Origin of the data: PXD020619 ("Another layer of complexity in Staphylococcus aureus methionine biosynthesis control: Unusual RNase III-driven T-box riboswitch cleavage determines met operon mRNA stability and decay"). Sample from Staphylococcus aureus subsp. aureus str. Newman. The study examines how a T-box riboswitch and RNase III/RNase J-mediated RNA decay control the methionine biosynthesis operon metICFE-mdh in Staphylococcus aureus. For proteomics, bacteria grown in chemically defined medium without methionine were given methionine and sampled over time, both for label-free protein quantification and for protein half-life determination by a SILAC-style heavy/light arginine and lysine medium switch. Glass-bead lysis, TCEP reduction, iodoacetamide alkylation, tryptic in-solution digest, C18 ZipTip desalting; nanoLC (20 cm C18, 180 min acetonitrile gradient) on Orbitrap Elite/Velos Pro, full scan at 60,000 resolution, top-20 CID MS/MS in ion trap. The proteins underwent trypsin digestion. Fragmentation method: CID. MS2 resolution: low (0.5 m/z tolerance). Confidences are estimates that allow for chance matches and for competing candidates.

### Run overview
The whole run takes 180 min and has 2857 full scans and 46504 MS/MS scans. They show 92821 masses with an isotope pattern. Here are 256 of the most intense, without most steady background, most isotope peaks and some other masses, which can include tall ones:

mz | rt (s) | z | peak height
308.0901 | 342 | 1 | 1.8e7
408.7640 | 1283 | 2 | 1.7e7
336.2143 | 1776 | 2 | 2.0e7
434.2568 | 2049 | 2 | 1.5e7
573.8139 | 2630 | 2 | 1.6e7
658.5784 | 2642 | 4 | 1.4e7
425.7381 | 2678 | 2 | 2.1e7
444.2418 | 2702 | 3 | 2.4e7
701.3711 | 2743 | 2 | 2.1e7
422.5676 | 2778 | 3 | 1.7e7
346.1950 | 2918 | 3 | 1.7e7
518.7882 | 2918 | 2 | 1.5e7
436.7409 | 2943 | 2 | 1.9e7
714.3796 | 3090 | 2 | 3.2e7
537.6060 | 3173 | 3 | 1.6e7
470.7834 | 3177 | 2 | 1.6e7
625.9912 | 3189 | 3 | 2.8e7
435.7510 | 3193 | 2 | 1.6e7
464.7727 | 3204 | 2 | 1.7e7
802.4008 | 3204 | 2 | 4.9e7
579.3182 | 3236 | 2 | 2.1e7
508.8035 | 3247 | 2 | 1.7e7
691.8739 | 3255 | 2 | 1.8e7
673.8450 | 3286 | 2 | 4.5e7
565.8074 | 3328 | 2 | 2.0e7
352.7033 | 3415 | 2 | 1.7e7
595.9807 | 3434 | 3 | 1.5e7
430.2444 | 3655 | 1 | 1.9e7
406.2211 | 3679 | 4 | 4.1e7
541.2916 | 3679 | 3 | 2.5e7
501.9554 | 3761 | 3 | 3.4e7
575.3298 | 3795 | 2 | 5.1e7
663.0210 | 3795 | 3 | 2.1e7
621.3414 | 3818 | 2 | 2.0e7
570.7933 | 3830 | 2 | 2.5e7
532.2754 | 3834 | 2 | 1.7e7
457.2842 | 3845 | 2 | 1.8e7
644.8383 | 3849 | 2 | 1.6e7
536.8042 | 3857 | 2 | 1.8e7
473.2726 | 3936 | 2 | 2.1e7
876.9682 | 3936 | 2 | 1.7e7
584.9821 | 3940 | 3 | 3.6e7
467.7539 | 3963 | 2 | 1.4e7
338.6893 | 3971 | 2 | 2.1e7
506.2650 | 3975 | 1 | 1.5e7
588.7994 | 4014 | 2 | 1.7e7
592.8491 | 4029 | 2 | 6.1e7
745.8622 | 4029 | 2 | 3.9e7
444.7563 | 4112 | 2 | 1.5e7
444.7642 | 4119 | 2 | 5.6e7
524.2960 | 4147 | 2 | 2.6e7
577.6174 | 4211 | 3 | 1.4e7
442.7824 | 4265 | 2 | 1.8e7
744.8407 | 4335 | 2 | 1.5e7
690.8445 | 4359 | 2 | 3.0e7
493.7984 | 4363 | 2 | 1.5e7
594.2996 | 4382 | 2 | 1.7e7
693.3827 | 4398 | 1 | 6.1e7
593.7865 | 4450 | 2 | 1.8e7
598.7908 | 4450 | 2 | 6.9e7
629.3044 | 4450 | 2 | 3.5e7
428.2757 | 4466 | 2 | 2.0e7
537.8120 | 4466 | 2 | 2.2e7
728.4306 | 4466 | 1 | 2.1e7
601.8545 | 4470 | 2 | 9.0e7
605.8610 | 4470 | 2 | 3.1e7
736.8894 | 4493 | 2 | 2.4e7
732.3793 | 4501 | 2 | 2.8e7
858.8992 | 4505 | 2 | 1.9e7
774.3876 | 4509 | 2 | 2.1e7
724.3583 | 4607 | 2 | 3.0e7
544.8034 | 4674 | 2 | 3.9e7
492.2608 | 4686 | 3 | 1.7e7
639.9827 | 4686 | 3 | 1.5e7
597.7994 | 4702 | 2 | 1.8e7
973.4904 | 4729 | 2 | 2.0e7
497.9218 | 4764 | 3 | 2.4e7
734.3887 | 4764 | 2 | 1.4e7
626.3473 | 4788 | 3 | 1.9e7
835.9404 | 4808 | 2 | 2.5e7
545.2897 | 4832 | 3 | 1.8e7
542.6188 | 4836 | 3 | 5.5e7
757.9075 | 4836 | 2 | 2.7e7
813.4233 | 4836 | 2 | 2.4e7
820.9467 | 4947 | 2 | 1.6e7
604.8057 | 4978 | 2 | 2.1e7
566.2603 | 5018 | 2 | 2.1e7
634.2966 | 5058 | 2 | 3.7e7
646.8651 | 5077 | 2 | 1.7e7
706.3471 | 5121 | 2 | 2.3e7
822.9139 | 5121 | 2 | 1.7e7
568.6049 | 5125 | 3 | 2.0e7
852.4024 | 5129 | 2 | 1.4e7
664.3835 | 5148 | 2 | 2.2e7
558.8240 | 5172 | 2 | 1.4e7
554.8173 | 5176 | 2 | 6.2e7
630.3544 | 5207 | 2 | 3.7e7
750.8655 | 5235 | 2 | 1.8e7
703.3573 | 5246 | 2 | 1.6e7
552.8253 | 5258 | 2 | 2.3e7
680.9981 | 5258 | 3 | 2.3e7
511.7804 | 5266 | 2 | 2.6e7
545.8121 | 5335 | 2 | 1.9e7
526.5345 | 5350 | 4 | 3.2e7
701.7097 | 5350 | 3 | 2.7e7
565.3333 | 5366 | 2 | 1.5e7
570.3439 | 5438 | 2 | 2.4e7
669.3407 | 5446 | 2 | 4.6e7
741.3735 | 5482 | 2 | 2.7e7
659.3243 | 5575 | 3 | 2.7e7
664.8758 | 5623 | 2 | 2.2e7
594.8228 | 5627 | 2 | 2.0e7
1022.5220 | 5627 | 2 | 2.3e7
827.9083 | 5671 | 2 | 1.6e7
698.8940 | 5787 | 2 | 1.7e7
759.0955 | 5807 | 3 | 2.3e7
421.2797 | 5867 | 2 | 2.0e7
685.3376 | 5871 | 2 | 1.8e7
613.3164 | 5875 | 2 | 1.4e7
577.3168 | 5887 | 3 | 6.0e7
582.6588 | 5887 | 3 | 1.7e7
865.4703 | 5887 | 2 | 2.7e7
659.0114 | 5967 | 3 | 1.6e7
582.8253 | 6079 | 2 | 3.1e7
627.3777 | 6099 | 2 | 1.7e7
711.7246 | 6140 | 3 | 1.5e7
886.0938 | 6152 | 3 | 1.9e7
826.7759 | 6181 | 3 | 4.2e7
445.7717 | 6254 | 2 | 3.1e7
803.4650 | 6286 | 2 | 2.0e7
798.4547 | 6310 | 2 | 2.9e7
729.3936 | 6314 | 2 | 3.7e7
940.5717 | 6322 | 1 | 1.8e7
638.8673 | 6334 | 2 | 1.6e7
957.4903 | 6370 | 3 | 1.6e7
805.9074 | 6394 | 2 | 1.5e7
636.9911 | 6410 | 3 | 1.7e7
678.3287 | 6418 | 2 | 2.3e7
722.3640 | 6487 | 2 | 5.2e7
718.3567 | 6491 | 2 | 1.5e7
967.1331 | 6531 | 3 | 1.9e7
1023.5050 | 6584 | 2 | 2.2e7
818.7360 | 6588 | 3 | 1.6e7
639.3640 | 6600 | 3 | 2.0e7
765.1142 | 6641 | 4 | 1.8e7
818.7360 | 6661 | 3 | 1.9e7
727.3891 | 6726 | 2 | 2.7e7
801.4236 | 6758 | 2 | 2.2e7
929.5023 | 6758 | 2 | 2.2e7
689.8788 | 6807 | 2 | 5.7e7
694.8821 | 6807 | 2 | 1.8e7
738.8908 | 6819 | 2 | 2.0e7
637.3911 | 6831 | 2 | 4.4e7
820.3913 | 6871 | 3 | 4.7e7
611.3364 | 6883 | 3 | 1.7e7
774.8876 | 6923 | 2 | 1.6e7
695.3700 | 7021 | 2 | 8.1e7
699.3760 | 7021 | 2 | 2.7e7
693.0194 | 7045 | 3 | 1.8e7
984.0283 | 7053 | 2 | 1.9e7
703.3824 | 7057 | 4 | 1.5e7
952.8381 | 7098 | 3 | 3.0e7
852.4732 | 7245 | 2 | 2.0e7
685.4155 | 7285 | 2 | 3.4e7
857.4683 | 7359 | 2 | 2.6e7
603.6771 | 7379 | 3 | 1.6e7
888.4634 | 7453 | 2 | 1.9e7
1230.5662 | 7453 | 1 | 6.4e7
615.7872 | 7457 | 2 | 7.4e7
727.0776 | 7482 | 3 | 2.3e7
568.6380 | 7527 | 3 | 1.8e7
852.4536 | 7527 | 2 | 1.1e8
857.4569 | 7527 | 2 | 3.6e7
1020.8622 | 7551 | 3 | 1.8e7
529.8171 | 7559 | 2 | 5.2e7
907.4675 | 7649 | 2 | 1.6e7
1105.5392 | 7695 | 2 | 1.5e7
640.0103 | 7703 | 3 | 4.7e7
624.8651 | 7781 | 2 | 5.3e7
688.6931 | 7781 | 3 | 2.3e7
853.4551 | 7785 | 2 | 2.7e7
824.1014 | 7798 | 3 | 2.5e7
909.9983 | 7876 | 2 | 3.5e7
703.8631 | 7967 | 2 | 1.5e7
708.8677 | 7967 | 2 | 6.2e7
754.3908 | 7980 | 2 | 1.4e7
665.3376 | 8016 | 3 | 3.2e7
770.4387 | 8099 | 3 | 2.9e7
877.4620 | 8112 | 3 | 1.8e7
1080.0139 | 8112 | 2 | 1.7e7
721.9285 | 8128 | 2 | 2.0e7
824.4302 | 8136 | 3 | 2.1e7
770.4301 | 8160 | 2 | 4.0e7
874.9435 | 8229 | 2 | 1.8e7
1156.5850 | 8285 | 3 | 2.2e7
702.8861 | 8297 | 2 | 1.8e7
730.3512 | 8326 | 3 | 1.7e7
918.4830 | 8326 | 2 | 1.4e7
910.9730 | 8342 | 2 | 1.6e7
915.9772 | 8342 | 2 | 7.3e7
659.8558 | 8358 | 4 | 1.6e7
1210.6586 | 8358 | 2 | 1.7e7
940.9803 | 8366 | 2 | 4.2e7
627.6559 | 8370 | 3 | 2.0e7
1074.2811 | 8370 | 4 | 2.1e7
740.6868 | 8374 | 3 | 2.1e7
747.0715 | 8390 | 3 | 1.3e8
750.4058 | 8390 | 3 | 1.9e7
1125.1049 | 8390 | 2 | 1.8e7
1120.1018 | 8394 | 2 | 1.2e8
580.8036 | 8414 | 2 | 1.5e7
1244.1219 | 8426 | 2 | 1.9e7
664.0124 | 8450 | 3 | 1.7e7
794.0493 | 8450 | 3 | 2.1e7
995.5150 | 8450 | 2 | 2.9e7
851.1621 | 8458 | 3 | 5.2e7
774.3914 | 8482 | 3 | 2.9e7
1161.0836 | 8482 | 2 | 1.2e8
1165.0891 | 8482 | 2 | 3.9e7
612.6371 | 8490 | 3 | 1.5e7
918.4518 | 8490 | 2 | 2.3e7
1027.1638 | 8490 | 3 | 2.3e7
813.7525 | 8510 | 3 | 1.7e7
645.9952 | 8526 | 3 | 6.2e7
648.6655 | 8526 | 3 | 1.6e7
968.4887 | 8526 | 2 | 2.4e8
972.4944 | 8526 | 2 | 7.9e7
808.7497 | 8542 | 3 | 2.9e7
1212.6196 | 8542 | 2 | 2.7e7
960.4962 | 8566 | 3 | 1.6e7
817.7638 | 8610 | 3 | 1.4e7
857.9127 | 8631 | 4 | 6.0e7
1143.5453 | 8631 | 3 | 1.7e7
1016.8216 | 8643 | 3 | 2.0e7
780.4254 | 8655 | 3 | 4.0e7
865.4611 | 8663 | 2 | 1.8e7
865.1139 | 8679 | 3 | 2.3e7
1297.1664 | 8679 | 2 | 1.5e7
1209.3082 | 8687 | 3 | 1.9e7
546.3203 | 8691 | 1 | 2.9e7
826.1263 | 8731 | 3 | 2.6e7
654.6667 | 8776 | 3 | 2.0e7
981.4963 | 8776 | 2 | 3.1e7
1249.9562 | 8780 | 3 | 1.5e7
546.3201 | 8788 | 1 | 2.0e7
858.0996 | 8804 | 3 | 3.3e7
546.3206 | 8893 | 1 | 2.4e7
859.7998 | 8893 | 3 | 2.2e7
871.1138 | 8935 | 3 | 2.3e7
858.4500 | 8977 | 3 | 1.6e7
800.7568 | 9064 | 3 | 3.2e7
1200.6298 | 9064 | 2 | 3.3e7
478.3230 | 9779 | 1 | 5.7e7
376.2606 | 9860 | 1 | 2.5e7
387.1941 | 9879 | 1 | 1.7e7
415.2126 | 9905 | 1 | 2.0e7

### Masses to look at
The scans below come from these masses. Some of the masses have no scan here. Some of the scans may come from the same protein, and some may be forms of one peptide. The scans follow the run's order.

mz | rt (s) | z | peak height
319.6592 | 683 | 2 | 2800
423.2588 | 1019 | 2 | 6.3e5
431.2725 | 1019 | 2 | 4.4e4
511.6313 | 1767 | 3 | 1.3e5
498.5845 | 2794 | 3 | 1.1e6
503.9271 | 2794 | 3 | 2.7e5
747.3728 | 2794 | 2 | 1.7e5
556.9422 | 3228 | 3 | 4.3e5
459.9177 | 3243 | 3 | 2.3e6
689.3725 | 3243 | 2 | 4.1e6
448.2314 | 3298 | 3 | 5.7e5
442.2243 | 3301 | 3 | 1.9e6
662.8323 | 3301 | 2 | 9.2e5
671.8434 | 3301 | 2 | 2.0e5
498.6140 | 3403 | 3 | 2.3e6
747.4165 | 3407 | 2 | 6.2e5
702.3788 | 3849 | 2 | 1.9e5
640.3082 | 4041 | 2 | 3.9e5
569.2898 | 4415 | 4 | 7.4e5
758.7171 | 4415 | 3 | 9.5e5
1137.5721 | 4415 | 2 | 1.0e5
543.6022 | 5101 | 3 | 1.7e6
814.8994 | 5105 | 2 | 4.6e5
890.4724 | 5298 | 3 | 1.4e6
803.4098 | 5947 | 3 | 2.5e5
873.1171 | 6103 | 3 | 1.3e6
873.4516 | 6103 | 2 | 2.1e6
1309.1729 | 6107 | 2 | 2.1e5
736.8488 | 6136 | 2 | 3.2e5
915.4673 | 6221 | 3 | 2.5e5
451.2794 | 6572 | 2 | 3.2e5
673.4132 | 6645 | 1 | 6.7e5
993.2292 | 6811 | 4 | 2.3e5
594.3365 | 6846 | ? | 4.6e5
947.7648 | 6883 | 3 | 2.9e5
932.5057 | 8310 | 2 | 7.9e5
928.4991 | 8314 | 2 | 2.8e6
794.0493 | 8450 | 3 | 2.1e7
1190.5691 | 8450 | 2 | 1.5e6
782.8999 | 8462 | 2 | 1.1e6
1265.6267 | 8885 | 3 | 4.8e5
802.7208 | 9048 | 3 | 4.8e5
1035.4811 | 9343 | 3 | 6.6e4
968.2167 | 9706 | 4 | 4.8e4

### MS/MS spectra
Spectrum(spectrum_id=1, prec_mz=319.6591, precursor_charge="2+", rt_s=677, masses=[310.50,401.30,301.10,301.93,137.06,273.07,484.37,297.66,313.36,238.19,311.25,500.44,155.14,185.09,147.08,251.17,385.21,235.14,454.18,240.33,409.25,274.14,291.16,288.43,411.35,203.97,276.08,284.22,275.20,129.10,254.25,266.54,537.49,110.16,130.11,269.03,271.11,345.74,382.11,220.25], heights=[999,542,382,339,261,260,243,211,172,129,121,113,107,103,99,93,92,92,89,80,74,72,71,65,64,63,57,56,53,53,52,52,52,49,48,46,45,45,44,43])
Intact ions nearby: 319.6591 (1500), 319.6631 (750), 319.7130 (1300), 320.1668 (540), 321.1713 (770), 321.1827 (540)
Potential peptides: unidentified

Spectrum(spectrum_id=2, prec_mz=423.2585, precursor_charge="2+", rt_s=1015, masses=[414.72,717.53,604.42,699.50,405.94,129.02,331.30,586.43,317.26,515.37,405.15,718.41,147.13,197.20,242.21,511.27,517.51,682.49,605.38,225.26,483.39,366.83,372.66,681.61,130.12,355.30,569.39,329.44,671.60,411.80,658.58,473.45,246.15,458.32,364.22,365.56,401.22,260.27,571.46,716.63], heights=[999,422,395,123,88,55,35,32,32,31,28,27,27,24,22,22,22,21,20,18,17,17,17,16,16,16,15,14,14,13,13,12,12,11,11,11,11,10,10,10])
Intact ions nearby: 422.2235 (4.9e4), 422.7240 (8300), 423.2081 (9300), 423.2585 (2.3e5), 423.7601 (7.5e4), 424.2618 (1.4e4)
Potential peptides: {"KLSGEAIK": "99%"}
Matched peaks: 147.13 = y1; 331.30 = y3; 517.51 = y5; 604.42 = y6; 717.53 = y7; 515.37 = b5; 699.50 = b7; 682.49 = b7-NH3; 414.72 = parent-H2O++; 605.38 = y6 13C; 718.41 = y7 13C

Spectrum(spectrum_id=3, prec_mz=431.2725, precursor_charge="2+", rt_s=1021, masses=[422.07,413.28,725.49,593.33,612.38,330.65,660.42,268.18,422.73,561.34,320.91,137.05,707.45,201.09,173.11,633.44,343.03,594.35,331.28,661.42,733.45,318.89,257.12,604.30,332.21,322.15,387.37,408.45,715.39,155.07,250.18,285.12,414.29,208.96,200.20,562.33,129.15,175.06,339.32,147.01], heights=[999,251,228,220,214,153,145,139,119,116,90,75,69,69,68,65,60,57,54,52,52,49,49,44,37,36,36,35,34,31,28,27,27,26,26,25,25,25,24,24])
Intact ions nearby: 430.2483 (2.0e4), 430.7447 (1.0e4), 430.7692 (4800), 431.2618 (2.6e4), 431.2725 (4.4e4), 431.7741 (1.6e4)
Potential peptides: {"K[Label:13C(6)15N(2)]LSGEAIK[Label:13C(6)15N(2)]": "99%"}
Matched peaks: 155.07 = y1; 268.18 = y2; 339.32 = y3; 612.38 = y6; 725.49 = y7; 137.05 = y1-H2O; 422.07 = parent-H2O++

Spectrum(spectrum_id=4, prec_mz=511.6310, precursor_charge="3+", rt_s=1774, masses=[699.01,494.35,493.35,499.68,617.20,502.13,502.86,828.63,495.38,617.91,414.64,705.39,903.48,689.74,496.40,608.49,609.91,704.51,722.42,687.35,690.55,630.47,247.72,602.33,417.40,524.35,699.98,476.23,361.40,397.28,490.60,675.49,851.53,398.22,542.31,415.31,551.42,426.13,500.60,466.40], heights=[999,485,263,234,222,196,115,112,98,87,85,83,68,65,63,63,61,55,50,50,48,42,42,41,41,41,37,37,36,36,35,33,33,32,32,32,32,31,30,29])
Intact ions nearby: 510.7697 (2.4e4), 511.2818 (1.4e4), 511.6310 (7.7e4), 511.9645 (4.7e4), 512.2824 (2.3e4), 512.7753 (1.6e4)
Potential peptides: {"K[Label:13C(6)15N(2)]YNQYPTK[Label:13C(6)15N(2)]PVIR[Label:13C(6)15N(4)]": "99%"}
Matched peaks: 397.28 = y3; 494.35 = y4; 247.72 = y4++; 630.47 = y5; 828.63 = y7; 414.64 = y7++; 617.20 = y10++; 699.01 = y11++; 542.31 = b4; 705.39 = b5; 903.48 = b7; 524.35 = b4-H2O; 687.35 = b5-H2O; 495.38 = y4 13C

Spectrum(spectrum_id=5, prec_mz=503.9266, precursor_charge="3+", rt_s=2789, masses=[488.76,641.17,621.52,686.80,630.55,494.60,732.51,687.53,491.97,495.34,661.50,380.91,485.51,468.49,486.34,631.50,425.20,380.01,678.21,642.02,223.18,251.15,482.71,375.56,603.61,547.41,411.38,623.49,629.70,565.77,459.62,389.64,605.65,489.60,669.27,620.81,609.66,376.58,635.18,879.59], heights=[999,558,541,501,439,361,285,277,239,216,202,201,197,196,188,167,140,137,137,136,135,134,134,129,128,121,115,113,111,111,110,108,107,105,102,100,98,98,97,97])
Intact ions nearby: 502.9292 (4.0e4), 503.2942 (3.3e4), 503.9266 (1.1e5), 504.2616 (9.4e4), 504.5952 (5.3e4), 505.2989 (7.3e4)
Potential peptides: {"HIEDK[Label:13C(6)15N(2)]FANYAASK[Label:13C(6)15N(2)]": "99%"}
Matched peaks: 547.41 = y5; 661.50 = y6; 732.51 = y7; 879.59 = y8; 565.77 = y10++; 630.55 = y11++; 686.80 = y12++; 251.15 = b2; 495.34 = b4; 425.20 = b7++; 482.71 = b8++; 635.18 = b11++; 621.52 = y11-H2O++; 380.91 = b6-H2O++; 223.18 = a2

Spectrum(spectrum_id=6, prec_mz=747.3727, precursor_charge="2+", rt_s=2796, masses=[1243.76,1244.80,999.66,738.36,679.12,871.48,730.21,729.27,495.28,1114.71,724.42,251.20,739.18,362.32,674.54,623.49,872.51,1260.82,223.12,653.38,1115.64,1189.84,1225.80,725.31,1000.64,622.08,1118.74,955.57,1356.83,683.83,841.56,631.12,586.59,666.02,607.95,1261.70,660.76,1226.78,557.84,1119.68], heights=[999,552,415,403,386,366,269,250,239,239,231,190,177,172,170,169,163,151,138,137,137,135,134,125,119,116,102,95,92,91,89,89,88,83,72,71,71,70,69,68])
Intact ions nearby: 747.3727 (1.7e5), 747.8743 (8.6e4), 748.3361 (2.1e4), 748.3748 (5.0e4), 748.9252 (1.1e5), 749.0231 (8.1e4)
Compared with scan 5, the neutral mass is about 16.03 Da lighter. Recurring here: that scan's b2 and b4. Moved by the same mass, divided by the ion's charge: scan 5's y10++ to 557.84, y12++ to 679.12.
Potential peptides: {"HIEDKFANYAASK": "99%"}
Matched peaks: 653.38 = y6; 724.42 = y7; 871.48 = y8; 999.66 = y9; 1114.71 = y10; 557.84 = y10++; 1243.76 = y11; 1356.83 = y12; 679.12 = y12++; 251.20 = b2; 495.28 = b4; 623.49 = b5; 841.56 = b7; 955.57 = b8; 1118.74 = b9; 1189.84 = b10; 1260.82 = b11; 631.12 = b11++; 674.54 = b12++; 1225.80 = y11-H2O; 362.32 = b3-H2O; 223.12 = a2; 738.36 = parent-H2O++; 725.31 = y7 13C; 872.51 = y8 13C; 1000.64 = y9 13C; 1115.64 = y10 13C; 1119.68 = b9 13C; 1244.80 = y11 13C; 1261.70 = b11 13C

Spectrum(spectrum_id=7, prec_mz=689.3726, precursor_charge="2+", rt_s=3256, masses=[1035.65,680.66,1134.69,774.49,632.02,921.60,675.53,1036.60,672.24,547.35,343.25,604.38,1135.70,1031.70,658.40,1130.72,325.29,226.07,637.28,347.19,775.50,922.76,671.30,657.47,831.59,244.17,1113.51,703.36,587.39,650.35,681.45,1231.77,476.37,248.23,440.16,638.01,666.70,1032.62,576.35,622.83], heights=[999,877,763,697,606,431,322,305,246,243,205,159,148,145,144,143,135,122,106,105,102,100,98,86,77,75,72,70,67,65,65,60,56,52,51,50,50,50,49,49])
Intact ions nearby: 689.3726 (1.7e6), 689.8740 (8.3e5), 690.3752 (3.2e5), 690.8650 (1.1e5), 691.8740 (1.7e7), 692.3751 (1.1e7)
Potential peptides: {"DKVNFVQAEVTK": "99%"}
Matched peaks: 248.23 = y2; 347.19 = y3; 476.37 = y4; 547.35 = y5; 675.53 = y6; 774.49 = y7; 921.60 = y8; 1035.65 = y9; 1134.69 = y10; 632.02 = y11++; 244.17 = b2; 343.25 = b3; 604.38 = b5; 703.36 = b6; 831.59 = b7; 1031.70 = b9; 1130.72 = b10; 1231.77 = b11; 657.47 = y6-H2O; 658.40 = y6-NH3; 226.07 = b2-H2O; 325.29 = b3-H2O; 440.16 = b4-NH3; 587.39 = b5-NH3; 1113.51 = b10-NH3; 576.35 = a5; 680.66 = parent-H2O++; 775.50 = y7 13C; 922.76 = y8 13C; 1032.62 = b9 13C; 1036.60 = y9 13C; 1135.70 = y10 13C

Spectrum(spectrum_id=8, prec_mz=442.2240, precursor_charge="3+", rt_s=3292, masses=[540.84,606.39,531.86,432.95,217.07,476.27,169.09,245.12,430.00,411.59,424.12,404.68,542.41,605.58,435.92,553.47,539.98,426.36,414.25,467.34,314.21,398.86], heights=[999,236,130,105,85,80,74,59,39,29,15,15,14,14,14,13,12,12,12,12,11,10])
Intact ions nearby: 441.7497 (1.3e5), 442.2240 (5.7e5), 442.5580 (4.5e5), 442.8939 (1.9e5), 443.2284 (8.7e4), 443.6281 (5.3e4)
Potential peptides: {"LMEESFEGVKR": "90%"}
Matched peaks: 411.59 = y7++; 476.27 = y8++; 540.84 = y9++; 606.39 = y10++; 245.12 = b2; 531.86 = y9-H2O++; 217.07 = a2

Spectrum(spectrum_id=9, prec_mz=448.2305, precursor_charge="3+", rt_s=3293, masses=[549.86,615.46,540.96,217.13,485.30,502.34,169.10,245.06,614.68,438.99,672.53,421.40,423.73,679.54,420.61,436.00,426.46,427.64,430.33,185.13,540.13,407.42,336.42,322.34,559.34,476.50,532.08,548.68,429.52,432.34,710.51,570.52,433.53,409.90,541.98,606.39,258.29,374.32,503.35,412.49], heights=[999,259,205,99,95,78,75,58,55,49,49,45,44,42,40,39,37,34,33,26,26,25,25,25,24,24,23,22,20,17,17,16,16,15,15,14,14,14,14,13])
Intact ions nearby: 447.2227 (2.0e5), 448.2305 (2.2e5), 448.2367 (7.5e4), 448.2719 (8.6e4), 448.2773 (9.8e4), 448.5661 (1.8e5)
Against scan 8, this peptide measures about 18.02 Da heavier. Recurring here: that scan's b2. Moved by the same mass, divided by the ion's charge: that scan's y9++ to 549.86, y10++ to 615.46.
Potential peptides: {"LMEESFEGVK[Label:13C(6)15N(2)]R[Label:13C(6)15N(4)]": "99%"}
Matched peaks: 185.13 = y1; 606.39 = y5; 549.86 = y9++; 615.46 = y10++; 245.06 = b2; 540.96 = y9-H2O++; 217.13 = a2; 485.30 = y8++ or b4-H2O

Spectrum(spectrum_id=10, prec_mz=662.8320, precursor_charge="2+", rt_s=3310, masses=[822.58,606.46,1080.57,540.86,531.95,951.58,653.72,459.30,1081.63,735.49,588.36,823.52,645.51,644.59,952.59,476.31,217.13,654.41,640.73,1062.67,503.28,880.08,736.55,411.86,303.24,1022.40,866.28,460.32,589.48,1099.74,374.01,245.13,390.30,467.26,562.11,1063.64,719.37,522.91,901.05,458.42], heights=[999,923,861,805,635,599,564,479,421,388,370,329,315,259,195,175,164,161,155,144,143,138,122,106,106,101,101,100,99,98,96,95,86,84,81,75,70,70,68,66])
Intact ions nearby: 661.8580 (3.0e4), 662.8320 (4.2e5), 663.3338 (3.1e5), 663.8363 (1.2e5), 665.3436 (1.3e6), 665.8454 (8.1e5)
The same neutral mass as scan 8, at another charge and at about the same time. Shared peaks include scan 8's b2, y7++, y8++, y9++ and y10++.
Potential peptides: {"LMEESFEGVKR": "99%"}
Matched peaks: 303.24 = y2; 459.30 = y4; 588.36 = y5; 735.49 = y6; 822.58 = y7; 411.86 = y7++; 951.58 = y8; 476.31 = y8++; 1080.57 = y9; 540.86 = y9++; 606.46 = y10++; 245.13 = b2; 503.28 = b4; 866.28 = b7; 1022.40 = b9; 467.26 = y8-H2O++; 719.37 = b6-H2O; 217.13 = a2; 653.72 = parent-H2O++; 460.32 = y4 13C; 589.48 = y5 13C; 736.55 = y6 13C; 823.52 = y7 13C; 952.59 = y8 13C; 1081.63 = y9 13C

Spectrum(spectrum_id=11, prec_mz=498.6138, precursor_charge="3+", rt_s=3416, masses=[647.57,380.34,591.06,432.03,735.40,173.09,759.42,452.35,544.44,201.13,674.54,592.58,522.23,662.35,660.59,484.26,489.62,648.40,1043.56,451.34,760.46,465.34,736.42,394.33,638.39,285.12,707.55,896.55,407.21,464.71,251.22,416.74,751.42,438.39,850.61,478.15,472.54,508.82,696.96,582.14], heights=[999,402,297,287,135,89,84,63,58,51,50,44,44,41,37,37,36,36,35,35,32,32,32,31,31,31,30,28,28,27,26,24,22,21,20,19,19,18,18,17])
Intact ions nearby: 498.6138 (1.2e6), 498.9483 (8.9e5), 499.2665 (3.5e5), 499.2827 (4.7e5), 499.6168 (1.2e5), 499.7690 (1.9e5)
Potential peptides: {"TVLHFHPALAPYK": "99%"}
Matched peaks: 407.21 = y3; 662.35 = y6; 759.42 = y7; 380.34 = y7++; 896.55 = y8; 1043.56 = y9; 522.23 = y9++; 591.06 = y10++; 647.57 = y11++; 432.03 = y11+++; 201.13 = b2; 451.34 = b4; 735.40 = b6; 416.74 = b7++; 452.35 = b8++; 544.44 = b10++; 674.54 = b12++; 173.09 = a2; 736.42 = b6 13C; 760.46 = y7 13C

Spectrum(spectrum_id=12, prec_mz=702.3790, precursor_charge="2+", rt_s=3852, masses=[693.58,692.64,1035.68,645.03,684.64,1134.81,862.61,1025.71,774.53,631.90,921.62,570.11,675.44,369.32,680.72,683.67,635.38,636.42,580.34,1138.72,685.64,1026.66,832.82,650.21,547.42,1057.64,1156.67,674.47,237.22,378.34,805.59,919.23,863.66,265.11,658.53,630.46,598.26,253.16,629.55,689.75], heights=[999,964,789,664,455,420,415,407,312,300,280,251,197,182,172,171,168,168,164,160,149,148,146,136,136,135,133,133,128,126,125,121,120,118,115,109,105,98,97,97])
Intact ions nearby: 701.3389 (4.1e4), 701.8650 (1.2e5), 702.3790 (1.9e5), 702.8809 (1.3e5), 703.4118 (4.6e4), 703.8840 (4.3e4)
Against scan 7, the neutral mass is about 26.01 Da heavier. The peaks in common include that scan's y5, y6, y7, y8, y9, y10 and y11++. Moved by the same mass: scan 7's b3 to 369.32, b5 to 630.46, b9 to 1057.64, b10 to 1156.67.
Potential peptides: {"[Delta:H(2)C(2)]-DKVNFVQAEVTK": "85%"}
Matched peaks: 547.42 = y5; 675.44 = y6; 774.53 = y7; 921.62 = y8; 1035.68 = y9; 1134.81 = y10; 631.90 = y11++; 369.32 = b3; 630.46 = b5; 1057.64 = b9; 1156.67 = b10; 629.55 = b11++; 658.53 = y6-NH3; 253.16 = b2-NH3; 1138.72 = b10-H2O; 693.58 = parent-H2O++

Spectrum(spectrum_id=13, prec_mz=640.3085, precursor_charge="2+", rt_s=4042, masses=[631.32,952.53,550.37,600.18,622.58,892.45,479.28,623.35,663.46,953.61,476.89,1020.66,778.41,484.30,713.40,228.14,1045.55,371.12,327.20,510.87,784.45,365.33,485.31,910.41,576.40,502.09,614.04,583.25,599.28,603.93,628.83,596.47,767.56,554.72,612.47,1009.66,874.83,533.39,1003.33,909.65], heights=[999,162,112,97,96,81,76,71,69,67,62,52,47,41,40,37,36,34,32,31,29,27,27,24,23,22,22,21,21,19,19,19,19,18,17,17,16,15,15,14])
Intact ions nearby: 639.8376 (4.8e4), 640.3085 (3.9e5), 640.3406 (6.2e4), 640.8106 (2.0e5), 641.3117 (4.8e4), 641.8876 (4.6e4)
Potential peptides: {"QMQNDLANFAK": "99%"}
Matched peaks: 365.33 = y3; 479.28 = y4; 550.37 = y5; 663.46 = y6; 778.41 = y7; 892.45 = y8; 1020.66 = y9; 510.87 = y9++; 576.40 = y10++; 371.12 = b3-NH3; 484.30 = b4-H2O; 599.28 = b5-H2O; 600.18 = b5-NH3; 713.40 = b6-NH3; 784.45 = b7-NH3; 1045.55 = b9-NH3; 631.32 = parent-H2O++

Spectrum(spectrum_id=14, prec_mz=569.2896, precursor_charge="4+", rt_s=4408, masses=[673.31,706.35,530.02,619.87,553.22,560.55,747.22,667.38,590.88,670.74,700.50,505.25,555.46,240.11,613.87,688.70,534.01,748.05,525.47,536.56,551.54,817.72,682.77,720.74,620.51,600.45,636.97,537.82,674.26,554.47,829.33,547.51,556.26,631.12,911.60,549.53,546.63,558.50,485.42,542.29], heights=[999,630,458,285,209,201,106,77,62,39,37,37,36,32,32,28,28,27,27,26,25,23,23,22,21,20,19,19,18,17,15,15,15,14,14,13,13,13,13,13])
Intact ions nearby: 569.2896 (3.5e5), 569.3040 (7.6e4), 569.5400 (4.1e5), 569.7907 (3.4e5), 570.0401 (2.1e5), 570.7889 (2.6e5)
Potential peptides: {"GTVC[Carbamidomethyl]SLGSHDGVGMVFGKPIAGK": "99%"}
Matched peaks: 670.74 = y7; 817.72 = y8; 553.22 = y11++; 688.70 = y14++; 619.87 = y19+++; 673.31 = y20+++; 706.35 = y21+++; 536.56 = b11++; 600.45 = b6-H2O

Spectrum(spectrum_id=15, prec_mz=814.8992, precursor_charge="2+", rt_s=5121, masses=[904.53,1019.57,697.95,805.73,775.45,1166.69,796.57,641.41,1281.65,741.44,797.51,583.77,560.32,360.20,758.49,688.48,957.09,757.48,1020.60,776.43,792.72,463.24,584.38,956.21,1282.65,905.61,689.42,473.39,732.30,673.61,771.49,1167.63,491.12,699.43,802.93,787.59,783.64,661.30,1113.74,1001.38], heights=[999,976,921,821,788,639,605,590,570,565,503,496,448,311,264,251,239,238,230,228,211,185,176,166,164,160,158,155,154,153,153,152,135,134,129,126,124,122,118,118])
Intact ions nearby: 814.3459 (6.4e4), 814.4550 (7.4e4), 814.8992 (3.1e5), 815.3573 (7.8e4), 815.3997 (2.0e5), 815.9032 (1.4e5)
Potential peptides: {"FSIDFDESQSIGKR": "99%"}
Matched peaks: 360.20 = y3; 473.39 = y4; 560.32 = y5; 688.48 = y6; 775.45 = y7; 904.53 = y8; 1019.57 = y9; 1166.69 = y10; 583.77 = y10++; 1281.65 = y11; 641.41 = y11++; 697.95 = y12++; 741.44 = y13++; 463.24 = b4; 757.48 = y7-H2O; 758.49 = y7-NH3; 805.73 = parent-H2O++; 776.43 = y7 13C; 905.61 = y8 13C; 1020.60 = y9 13C; 1167.63 = y10 13C; 1282.65 = y11 13C

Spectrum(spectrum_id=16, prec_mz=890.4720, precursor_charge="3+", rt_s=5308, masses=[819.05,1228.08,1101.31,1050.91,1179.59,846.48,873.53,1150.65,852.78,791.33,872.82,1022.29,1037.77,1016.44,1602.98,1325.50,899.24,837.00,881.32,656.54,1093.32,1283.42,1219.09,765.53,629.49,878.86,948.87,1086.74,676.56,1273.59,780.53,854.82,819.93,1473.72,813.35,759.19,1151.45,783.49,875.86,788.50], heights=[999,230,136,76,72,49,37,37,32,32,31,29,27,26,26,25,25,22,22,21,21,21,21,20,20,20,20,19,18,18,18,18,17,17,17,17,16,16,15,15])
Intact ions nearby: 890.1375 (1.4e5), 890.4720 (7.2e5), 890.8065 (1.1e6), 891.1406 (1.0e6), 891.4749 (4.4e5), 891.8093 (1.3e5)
Potential peptides: {"NTPGVTGFVGSAGAGSK[Label:13C(6)15N(2)]PNPLLPEEVR[Label:13C(6)15N(4)]": "90%"}
Matched peaks: 791.33 = y15++; 899.24 = y18++; 1022.29 = y20++; 1050.91 = y21++; 1101.31 = y22++; 1150.65 = y23++; 1228.08 = y25++; 819.05 = y25+++; 852.78 = y26+++; 873.53 = b9; 1273.59 = b15

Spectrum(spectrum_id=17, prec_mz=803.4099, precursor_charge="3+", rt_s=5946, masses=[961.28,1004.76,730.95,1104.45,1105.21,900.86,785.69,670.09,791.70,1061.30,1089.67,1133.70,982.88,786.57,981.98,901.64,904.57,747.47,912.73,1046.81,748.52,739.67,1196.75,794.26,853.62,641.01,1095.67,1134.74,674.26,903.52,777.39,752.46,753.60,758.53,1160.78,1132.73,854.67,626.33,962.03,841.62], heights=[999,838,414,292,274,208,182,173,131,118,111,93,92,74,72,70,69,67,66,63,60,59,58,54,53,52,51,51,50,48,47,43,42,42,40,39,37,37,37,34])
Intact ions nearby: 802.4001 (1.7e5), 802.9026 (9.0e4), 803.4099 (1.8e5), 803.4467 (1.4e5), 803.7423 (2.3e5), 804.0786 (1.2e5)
Potential peptides: {"VTSISPGMVDTAITAAYNPTDRK": "60%"}
Matched peaks: 912.73 = y17++; 961.28 = y18++; 1004.76 = y19++; 670.09 = y19+++; 1061.30 = y20++; 1104.45 = y21++; 758.53 = b16++; 730.95 = y21-H2O+++

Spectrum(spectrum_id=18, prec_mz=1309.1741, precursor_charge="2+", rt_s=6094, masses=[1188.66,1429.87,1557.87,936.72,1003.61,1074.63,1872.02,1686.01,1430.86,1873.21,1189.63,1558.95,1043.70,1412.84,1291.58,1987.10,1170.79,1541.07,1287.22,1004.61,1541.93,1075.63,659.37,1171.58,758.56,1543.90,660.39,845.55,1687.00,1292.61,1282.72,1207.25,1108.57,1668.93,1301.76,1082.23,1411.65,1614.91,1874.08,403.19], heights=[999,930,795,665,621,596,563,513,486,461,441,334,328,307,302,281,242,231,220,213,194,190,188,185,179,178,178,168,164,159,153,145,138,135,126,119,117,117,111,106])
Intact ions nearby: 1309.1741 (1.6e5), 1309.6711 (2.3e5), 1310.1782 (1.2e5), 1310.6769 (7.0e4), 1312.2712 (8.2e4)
Potential peptides: {"GFVVEVDGEKQQLNAGTSVWAAGVR": "99%"}
Matched peaks: 659.37 = y6; 758.56 = y7; 845.55 = y8; 1003.61 = y10; 1074.63 = y11; 1301.76 = y13; 1429.87 = y14; 1557.87 = y15; 1686.01 = y16; 1872.02 = y18; 936.72 = y18++; 1987.10 = y19; 1043.70 = y20++; 1207.25 = y23++; 403.19 = b4; 1543.90 = b14; 1614.91 = b15; 1668.93 = y16-NH3; 1170.79 = b11-H2O or y12-H2O; 1188.66 = y12 or b11; 1412.84 = y14-NH3 or b13-NH3; 1004.61 = y10 13C; 1075.63 = y11 13C; 1430.86 = y14 13C; 1558.95 = y15 13C; 1687.00 = y16 13C; 1873.21 = y18 13C

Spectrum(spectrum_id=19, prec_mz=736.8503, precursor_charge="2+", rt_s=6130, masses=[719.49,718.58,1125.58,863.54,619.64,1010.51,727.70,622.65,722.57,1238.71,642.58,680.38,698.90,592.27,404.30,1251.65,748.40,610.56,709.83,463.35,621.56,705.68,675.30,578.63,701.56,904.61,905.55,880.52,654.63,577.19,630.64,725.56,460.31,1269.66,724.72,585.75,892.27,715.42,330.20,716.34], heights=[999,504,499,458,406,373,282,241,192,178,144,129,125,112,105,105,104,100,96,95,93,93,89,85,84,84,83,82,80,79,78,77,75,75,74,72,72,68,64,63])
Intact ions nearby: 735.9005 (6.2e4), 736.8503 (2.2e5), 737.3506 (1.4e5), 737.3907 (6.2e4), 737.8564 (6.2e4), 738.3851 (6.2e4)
Relative to scan 15, this peptide measures about 156.10 Da lighter. Recurring here: that scan's b4. Shifted by that mass: scan 15's y5 to 404.30 (y4 here), y7 to 619.64 (y6 here), y8 to 748.40 (y7 here), y9 to 863.54 (y8 here), y10 to 1010.51 (y9 here).
Potential peptides: {"FSIDFDESQSIGK": "99%"}
Matched peaks: 404.30 = y4; 619.64 = y6; 748.40 = y7; 863.54 = y8; 1010.51 = y9; 1125.58 = y10; 1238.71 = y11; 463.35 = b4; 610.56 = b5; 725.56 = b6; 1269.66 = b11; 654.63 = y12-H2O++; 330.20 = b3-H2O; 592.27 = b5-H2O; 1251.65 = b11-H2O

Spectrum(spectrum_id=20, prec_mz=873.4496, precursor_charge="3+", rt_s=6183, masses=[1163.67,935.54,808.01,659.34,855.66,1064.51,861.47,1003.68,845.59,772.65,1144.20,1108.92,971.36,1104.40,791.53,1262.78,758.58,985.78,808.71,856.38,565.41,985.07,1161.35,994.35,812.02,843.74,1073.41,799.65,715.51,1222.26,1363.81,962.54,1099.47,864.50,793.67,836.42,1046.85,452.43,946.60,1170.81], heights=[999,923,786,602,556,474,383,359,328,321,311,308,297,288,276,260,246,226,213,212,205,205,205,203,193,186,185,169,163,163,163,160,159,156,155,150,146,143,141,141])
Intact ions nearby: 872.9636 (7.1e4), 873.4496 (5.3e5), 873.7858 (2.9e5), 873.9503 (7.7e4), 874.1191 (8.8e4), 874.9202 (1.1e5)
Potential peptides: {"GFVVEVDGEKQQLNAGTSVWAAGVR as its M+1 isotope": "90%"}
Matched peaks: 659.34 = y6; 758.58 = y7; 845.59 = y8; 946.60 = y9; 1003.68 = y10; 843.74 = y16++; 994.35 = y19++; 772.65 = b14++; 808.01 = b15++; 836.42 = b16++; 1073.41 = b20++; 1108.92 = b21++; 1144.20 = b22++; 1222.26 = b24++; 985.07 = y19-H2O++; 971.36 = b19-H2O++; 1163.67 = b23-H2O++; 715.51 = y14++ or b13++; 1170.81 = b11-H2O or y12-H2O

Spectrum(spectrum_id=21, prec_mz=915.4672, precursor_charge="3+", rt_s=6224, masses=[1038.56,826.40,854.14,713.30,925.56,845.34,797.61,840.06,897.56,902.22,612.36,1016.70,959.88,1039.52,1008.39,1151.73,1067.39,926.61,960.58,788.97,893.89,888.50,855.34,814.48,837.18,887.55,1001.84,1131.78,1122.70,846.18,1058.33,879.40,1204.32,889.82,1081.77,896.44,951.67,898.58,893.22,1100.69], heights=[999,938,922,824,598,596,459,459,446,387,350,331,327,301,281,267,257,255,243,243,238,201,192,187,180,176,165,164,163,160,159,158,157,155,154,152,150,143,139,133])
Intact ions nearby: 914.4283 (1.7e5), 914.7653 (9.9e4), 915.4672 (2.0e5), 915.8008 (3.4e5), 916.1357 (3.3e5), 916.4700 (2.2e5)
Potential peptides: {"AELYQPAHLVQNNDIIVITC[Carbamidomethyl]NYR": "90%"}
Matched peaks: 612.36 = y4; 713.30 = y5; 826.40 = y6; 925.56 = y7; 1038.56 = y8; 1151.73 = y9; 1122.70 = b10; 797.61 = b14++; 854.14 = b15++; 959.88 = b17++; 1016.70 = b18++; 1067.39 = b19++; 1204.32 = b21++; 1058.33 = b19-H2O++; 926.61 = y7 13C; 1039.52 = y8 13C

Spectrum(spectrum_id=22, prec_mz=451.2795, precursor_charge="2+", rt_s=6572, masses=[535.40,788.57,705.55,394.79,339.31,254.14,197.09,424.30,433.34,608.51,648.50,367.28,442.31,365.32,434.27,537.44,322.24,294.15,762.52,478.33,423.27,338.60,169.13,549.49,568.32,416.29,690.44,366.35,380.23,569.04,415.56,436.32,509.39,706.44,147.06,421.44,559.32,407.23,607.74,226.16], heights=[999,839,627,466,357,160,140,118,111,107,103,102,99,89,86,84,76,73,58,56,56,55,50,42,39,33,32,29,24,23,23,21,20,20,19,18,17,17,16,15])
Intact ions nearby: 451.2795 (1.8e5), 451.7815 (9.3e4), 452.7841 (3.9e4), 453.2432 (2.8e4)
Potential peptides: {"[Delta:H(2)C(2)]-IGGIGLAFK": "55%"}
Matched peaks: 294.15 = y2; 365.32 = y3; 478.33 = y4; 535.40 = y5; 648.50 = y6; 705.55 = y7; 762.52 = y8; 197.09 = b2; 254.14 = b3; 367.28 = b4; 424.30 = b5; 537.44 = b6; 608.51 = b7; 169.13 = a2; 339.31 = a4; 509.39 = a6; 442.31 = parent-H2O++; 366.35 = y3 13C; 706.44 = y7 13C

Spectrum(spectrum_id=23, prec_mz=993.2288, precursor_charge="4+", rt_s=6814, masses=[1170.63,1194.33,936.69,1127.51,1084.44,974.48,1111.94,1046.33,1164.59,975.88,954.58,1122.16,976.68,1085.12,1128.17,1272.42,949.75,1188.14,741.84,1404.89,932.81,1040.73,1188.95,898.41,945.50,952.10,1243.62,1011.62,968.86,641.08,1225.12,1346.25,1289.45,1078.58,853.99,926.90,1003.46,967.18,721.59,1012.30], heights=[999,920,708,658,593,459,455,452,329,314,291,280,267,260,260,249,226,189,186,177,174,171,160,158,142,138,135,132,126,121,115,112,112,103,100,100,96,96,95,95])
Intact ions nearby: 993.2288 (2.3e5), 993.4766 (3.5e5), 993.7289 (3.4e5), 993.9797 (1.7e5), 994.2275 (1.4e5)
Potential peptides: {"GVSFAEENESLDDQNISIAGHTFIDRPNYQFTNLK": "99%"}
Matched peaks: 641.08 = y10++; 1011.62 = y17++; 1111.94 = y19++; 1225.12 = y21++; 1289.45 = y22++; 898.41 = y23+++; 936.69 = y24+++; 974.48 = y25+++; 1046.33 = y27+++; 1084.44 = y28+++; 1127.51 = y29+++; 1170.63 = y30+++; 1194.33 = y31+++; 949.75 = b26+++

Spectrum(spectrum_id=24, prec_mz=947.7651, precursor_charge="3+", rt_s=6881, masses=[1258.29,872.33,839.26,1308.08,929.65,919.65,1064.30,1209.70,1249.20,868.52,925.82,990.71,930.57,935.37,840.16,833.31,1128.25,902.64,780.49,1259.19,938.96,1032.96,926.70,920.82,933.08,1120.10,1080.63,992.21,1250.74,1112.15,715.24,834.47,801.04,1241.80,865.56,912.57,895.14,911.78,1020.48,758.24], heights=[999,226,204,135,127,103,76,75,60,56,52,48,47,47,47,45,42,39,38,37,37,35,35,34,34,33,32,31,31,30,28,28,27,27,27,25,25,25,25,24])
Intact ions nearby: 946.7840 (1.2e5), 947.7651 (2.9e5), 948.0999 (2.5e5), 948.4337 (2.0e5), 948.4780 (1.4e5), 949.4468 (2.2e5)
Potential peptides: {"INVPYQFEDGPGDHDYAYWDQAIK": "90%"}
Matched peaks: 868.52 = y15++; 1209.70 = y20++; 1258.29 = y21++; 839.26 = y21+++; 1308.08 = y22++; 872.33 = y22+++; 715.24 = b6

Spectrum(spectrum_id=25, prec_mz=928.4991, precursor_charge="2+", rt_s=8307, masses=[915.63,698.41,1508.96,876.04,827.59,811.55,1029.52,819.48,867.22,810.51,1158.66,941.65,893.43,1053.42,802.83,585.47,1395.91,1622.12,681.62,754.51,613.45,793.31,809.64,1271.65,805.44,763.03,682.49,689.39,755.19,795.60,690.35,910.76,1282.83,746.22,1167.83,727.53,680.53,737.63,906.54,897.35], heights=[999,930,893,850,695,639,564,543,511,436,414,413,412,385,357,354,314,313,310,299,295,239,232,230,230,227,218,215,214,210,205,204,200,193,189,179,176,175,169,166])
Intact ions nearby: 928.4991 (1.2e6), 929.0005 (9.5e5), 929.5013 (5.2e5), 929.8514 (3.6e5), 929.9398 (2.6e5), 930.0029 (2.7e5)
Potential peptides: {"TIKELIENPEDLLLES": "99%"}
Matched peaks: 689.39 = y6; 915.63 = y8; 1029.52 = y9; 1158.66 = y10; 1271.65 = y11; 585.47 = b5; 698.41 = b6; 827.59 = b7; 941.65 = b8; 1167.83 = b10; 1282.83 = b11; 1395.91 = b12; 1508.96 = b13; 755.19 = b13++; 1622.12 = b14; 811.55 = b14++; 876.04 = b15++; 680.53 = b6-H2O; 681.62 = b6-NH3; 809.64 = b7-H2O; 810.51 = b7-NH3

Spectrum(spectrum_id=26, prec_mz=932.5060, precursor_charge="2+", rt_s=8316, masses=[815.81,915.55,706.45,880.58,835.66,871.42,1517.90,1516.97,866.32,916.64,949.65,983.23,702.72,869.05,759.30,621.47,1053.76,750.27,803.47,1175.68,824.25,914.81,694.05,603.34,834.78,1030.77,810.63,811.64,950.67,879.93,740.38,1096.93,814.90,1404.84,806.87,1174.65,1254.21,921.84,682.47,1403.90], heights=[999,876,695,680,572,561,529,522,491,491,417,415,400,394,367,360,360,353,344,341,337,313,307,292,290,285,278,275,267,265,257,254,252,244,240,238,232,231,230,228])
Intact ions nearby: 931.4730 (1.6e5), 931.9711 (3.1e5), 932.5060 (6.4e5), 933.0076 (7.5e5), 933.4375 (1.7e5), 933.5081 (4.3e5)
Against scan 25, the neutral mass is about 8.01 Da heavier. Shared peaks include that scan's y8. Moved by the same mass: that scan's b6 to 706.45, b7 to 835.66, b8 to 949.65, b10 to 1175.68, b12 to 1403.90.
Potential peptides: {"TIK[Label:13C(6)15N(2)]ELIENPEDLLLES": "99%"}
Matched peaks: 915.55 = y8; 706.45 = b6; 835.66 = b7; 949.65 = b8; 1175.68 = b10; 1403.90 = b12; 1516.97 = b13; 916.64 = y8 13C; 950.67 = b8 13C; 1404.84 = b12 13C; 1517.90 = b13 13C

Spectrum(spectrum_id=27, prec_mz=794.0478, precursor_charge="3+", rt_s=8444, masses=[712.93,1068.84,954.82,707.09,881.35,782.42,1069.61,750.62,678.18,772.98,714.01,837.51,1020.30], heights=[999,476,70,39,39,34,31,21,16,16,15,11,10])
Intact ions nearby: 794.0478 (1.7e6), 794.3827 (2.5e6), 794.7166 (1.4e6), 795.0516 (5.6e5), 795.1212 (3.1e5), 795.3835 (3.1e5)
Potential peptides: {"MLPMFSEELVNHAVSYLEDR": "90%"}
Matched peaks: 782.42 = y6; 881.35 = y7; 954.82 = y16++; 1068.84 = y18++; 712.93 = y18+++

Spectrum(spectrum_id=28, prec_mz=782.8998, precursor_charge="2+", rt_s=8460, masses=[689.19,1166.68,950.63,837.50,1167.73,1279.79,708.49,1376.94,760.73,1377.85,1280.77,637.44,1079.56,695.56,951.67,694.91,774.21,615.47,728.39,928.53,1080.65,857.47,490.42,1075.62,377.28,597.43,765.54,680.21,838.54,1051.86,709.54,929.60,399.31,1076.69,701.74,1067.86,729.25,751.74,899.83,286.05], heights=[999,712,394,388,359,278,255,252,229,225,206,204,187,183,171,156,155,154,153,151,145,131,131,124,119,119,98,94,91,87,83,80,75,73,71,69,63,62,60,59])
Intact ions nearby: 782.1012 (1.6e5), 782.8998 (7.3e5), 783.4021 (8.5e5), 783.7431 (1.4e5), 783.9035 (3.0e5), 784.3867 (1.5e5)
Potential peptides: {"[Carbamidomethyl]-MPISELEAFLTEK": "85%", "M[Carbamidomethyl]PISELEAFLTEK": "5%"}
Matched peaks under the best match: 377.28 = y3; 490.42 = y4; 637.44 = y5; 708.49 = y6; 837.50 = y7; 950.63 = y8; 1079.56 = y9; 1166.68 = y10; 1279.79 = y11; 1376.94 = y12; 689.19 = y12++; 286.05 = b2; 399.31 = b3; 615.47 = b5; 728.39 = b6; 857.47 = b7; 928.53 = b8; 1075.62 = b9; 597.43 = b5-H2O; 774.21 = parent-H2O++; 709.54 = y6 13C; 729.25 = b6 13C; 838.54 = y7 13C; 929.60 = b8 13C; 951.67 = y8 13C; 1076.69 = b9 13C; 1080.65 = y9 13C; 1167.73 = y10 13C; 1280.77 = y11 13C; 1377.85 = y12 13C

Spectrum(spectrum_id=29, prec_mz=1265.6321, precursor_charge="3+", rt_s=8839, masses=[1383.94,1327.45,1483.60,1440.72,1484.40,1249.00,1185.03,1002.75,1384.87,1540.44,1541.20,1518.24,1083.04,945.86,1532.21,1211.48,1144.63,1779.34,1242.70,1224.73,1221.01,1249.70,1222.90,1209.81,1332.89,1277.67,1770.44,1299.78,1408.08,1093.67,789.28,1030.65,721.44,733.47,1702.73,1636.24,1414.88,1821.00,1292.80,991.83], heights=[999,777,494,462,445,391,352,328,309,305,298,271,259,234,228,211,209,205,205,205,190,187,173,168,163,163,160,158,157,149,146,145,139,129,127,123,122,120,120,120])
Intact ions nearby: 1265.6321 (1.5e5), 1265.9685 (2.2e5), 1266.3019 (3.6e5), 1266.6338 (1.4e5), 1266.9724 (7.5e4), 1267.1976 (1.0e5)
Potential peptides: {"EKDDNDLSILVGGAGFTGVEFLGELTDRIPELC[Carbamidomethyl]SK": "90%"}
Matched peaks: 733.47 = y6; 1002.75 = y8; 1185.03 = y21++; 1249.00 = y23++; 1483.60 = y28++; 1222.90 = y34+++; 1030.65 = b9; 1242.70 = b11; 1299.78 = b12; 1532.21 = b29++; 1224.73 = b11-H2O; 1083.04 = y19++ or b21++

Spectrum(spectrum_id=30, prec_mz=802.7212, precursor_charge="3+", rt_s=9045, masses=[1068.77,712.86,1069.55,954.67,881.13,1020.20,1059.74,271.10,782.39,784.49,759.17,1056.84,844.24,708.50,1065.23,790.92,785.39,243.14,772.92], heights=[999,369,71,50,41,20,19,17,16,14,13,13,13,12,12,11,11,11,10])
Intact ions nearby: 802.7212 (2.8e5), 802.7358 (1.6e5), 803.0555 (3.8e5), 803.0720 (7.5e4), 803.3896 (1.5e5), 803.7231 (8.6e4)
Potential peptides: {"[Delta:H(2)C(2)]-MLPMFSEELVNHAVSYLEDR": "40%"}
Matched peaks: 881.13 = y15++; 954.67 = y16++; 1068.77 = y18++; 712.86 = y18+++

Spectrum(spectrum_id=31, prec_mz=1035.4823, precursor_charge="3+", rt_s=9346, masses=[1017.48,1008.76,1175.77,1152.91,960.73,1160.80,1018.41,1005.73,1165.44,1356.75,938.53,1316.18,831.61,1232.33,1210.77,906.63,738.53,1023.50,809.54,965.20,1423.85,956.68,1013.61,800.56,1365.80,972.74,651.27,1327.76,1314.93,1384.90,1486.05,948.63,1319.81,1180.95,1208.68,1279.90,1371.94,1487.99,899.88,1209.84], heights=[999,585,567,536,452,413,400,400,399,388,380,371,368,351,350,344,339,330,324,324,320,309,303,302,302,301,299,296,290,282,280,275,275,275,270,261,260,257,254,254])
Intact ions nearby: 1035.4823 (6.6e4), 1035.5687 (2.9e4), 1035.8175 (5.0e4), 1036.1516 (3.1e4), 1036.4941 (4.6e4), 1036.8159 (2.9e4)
Potential peptides: {"RQDEIGTPYC[Carbamidomethyl]VTFDFDSLEDNQVTVR": "90%"}
Matched peaks: 831.61 = y7; 960.73 = y8; 1160.80 = y10; 1232.33 = y21++; 800.56 = b7; 1319.81 = b11; 1316.18 = b22++; 1365.80 = b23++; 1279.90 = y22-H2O++

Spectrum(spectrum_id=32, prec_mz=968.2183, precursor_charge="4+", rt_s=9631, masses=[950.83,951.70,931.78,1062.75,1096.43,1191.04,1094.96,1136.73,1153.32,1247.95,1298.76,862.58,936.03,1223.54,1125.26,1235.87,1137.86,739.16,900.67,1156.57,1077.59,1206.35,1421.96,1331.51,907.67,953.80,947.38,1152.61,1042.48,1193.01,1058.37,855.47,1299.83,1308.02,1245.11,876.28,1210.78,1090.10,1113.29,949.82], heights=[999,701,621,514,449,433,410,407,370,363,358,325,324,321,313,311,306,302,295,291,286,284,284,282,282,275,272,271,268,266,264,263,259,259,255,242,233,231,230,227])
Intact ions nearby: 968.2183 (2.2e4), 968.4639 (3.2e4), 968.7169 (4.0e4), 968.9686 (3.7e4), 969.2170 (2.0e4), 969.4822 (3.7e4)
Potential peptides: {"NEYHYEATWLHEASAGTLN[Deamidated]YEDVLYPVESVLKK": "25%", "N[Deamidated]EYHYEATWLHEASAGTLNYEDVLYPVESVLKK": "15%"}
Matched peaks under the best match: 1062.75 = y9; 855.47 = y23+++; 1094.96 = b19++; 1298.76 = b22++

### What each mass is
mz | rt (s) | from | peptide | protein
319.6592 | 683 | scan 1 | not assigned | -
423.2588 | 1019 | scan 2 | KLSGEAIK | glyQS
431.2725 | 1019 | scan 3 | K[Label:13C(6)15N(2)]LSGEAIK[Label:13C(6)15N(2)] | glyQS
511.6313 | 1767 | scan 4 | K[Label:13C(6)15N(2)]YNQYPTK[Label:13C(6)15N(2)]PVIR[Label:13C(6)15N(4)] | odhB
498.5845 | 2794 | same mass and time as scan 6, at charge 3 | HIEDKFANYAASK | SAV0941
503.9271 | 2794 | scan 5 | HIEDK[Label:13C(6)15N(2)]FANYAASK[Label:13C(6)15N(2)] | SAV0941
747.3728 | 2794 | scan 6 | HIEDKFANYAASK | SAV0941
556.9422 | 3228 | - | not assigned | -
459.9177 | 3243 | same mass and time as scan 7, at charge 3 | DKVNFVQAEVTK | SAV0941
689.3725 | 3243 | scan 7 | DKVNFVQAEVTK | SAV0941
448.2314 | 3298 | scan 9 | LMEESFEGVK[Label:13C(6)15N(2)]R[Label:13C(6)15N(4)] | SAV0941
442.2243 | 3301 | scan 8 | LMEESFEGVKR | SAV0941
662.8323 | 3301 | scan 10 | LMEESFEGVKR | SAV0941
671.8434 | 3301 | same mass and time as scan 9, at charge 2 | LMEESFEGVK[Label:13C(6)15N(2)]R[Label:13C(6)15N(4)] | SAV0941
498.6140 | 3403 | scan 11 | TVLHFHPALAPYK | glyQS
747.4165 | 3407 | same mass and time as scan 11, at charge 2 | TVLHFHPALAPYK | glyQS
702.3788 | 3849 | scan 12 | [Delta:H(2)C(2)]-DKVNFVQAEVTK | SAV0941
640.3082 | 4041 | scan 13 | QMQNDLANFAK | Carboxylic ester hydrolase (A0A0H3KAD5)
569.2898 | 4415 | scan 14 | GTVC[Carbamidomethyl]SLGSHDGVGMVFGKPIAGK | SAV0941
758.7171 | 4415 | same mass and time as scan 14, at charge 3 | GTVC[Carbamidomethyl]SLGSHDGVGMVFGKPIAGK | SAV0941
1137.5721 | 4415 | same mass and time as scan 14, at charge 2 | GTVC[Carbamidomethyl]SLGSHDGVGMVFGKPIAGK | SAV0941
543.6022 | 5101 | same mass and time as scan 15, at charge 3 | FSIDFDESQSIGKR | glyQS
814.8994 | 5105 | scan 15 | FSIDFDESQSIGKR | glyQS
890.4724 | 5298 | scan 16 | NTPGVTGFVGSAGAGSK[Label:13C(6)15N(2)]PNPLLPEEVR[Label:13C(6)15N(4)] | nusG
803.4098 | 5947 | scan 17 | VTSISPGMVDTAITAAYNPTDRK (uncertain) | NAD-dependent epimerase/dehydratase (A0A0H3KAF8), if the peptide is right
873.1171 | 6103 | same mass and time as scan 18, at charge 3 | GFVVEVDGEKQQLNAGTSVWAAGVR | SAV0941
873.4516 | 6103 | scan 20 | GFVVEVDGEKQQLNAGTSVWAAGVR as its M+1 isotope | SAV0941
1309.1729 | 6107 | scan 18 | GFVVEVDGEKQQLNAGTSVWAAGVR | SAV0941
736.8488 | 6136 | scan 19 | FSIDFDESQSIGK | glyQS
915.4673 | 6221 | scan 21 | AELYQPAHLVQNNDIIVITC[Carbamidomethyl]NYR | Carboxylic ester hydrolase (A0A0H3KAD5)
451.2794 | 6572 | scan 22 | [Delta:H(2)C(2)]-IGGIGLAFK (uncertain) | SAV0941, if the peptide is right
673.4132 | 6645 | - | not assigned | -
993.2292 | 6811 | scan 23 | GVSFAEENESLDDQNISIAGHTFIDRPNYQFTNLK | srtA
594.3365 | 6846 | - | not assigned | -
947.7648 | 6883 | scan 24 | INVPYQFEDGPGDHDYAYWDQAIK | estA
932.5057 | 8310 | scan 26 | TIK[Label:13C(6)15N(2)]ELIENPEDLLLES | odhB
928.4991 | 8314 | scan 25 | TIKELIENPEDLLLES | odhB
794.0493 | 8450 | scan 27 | MLPMFSEELVNHAVSYLEDR | SAV0941
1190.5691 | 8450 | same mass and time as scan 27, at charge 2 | MLPMFSEELVNHAVSYLEDR | SAV0941
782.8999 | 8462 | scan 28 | [Carbamidomethyl]-MPISELEAFLTEK (site uncertain) | glyQS
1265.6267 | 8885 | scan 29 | EKDDNDLSILVGGAGFTGVEFLGELTDRIPELC[Carbamidomethyl]SK | SAV0941
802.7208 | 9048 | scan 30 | [Delta:H(2)C(2)]-MLPMFSEELVNHAVSYLEDR (only a guess) | SAV0941, if the peptide is right
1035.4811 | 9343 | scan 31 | RQDEIGTPYC[Carbamidomethyl]VTFDFDSLEDNQVTVR | glyQS
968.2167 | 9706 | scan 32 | NEYHYEATWLHEASAGTLN[Deamidated]YEDVLYPVESVLKK (only a guess) | SAV0941, if the peptide is right

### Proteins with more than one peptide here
- Scans 2, 3, 11, 15, 19, 28 and 31: 6 peptides of Glycine--tRNA ligase (glyQS, A6QHA8). These scans cover residues 360-372, 381-388, 397-410, 413-438 and 448-460 of its 463 residues.
- Scans 4, 25 and 26: 2 peptides of Dihydrolipoyllysine-residue succinyltransferase component of 2-oxoglutarate dehydrogenase complex (odhB, Q99U75). These scans cover residues 182-193 and 407-422 of its 422 residues.
- Scans 5, 6, 7, 8, 9, 10, 12, 14, 18, 20, 27 and 29: 7 peptides of Type II NADH:quinone oxidoreductase (SAV0941, Q99VE0). These scans cover residues 74-85, 140-187, 206-225, 242-266, 270-280 and 351-373 of its 402 residues. Scans 22, 30 and 32 may belong here too.
- Scans 13 and 21: 2 peptides of Carboxylic ester hydrolase (NWMN_2350, A0A0H3KAD5). These scans cover residues 115-137 and 420-430 of its 450 residues.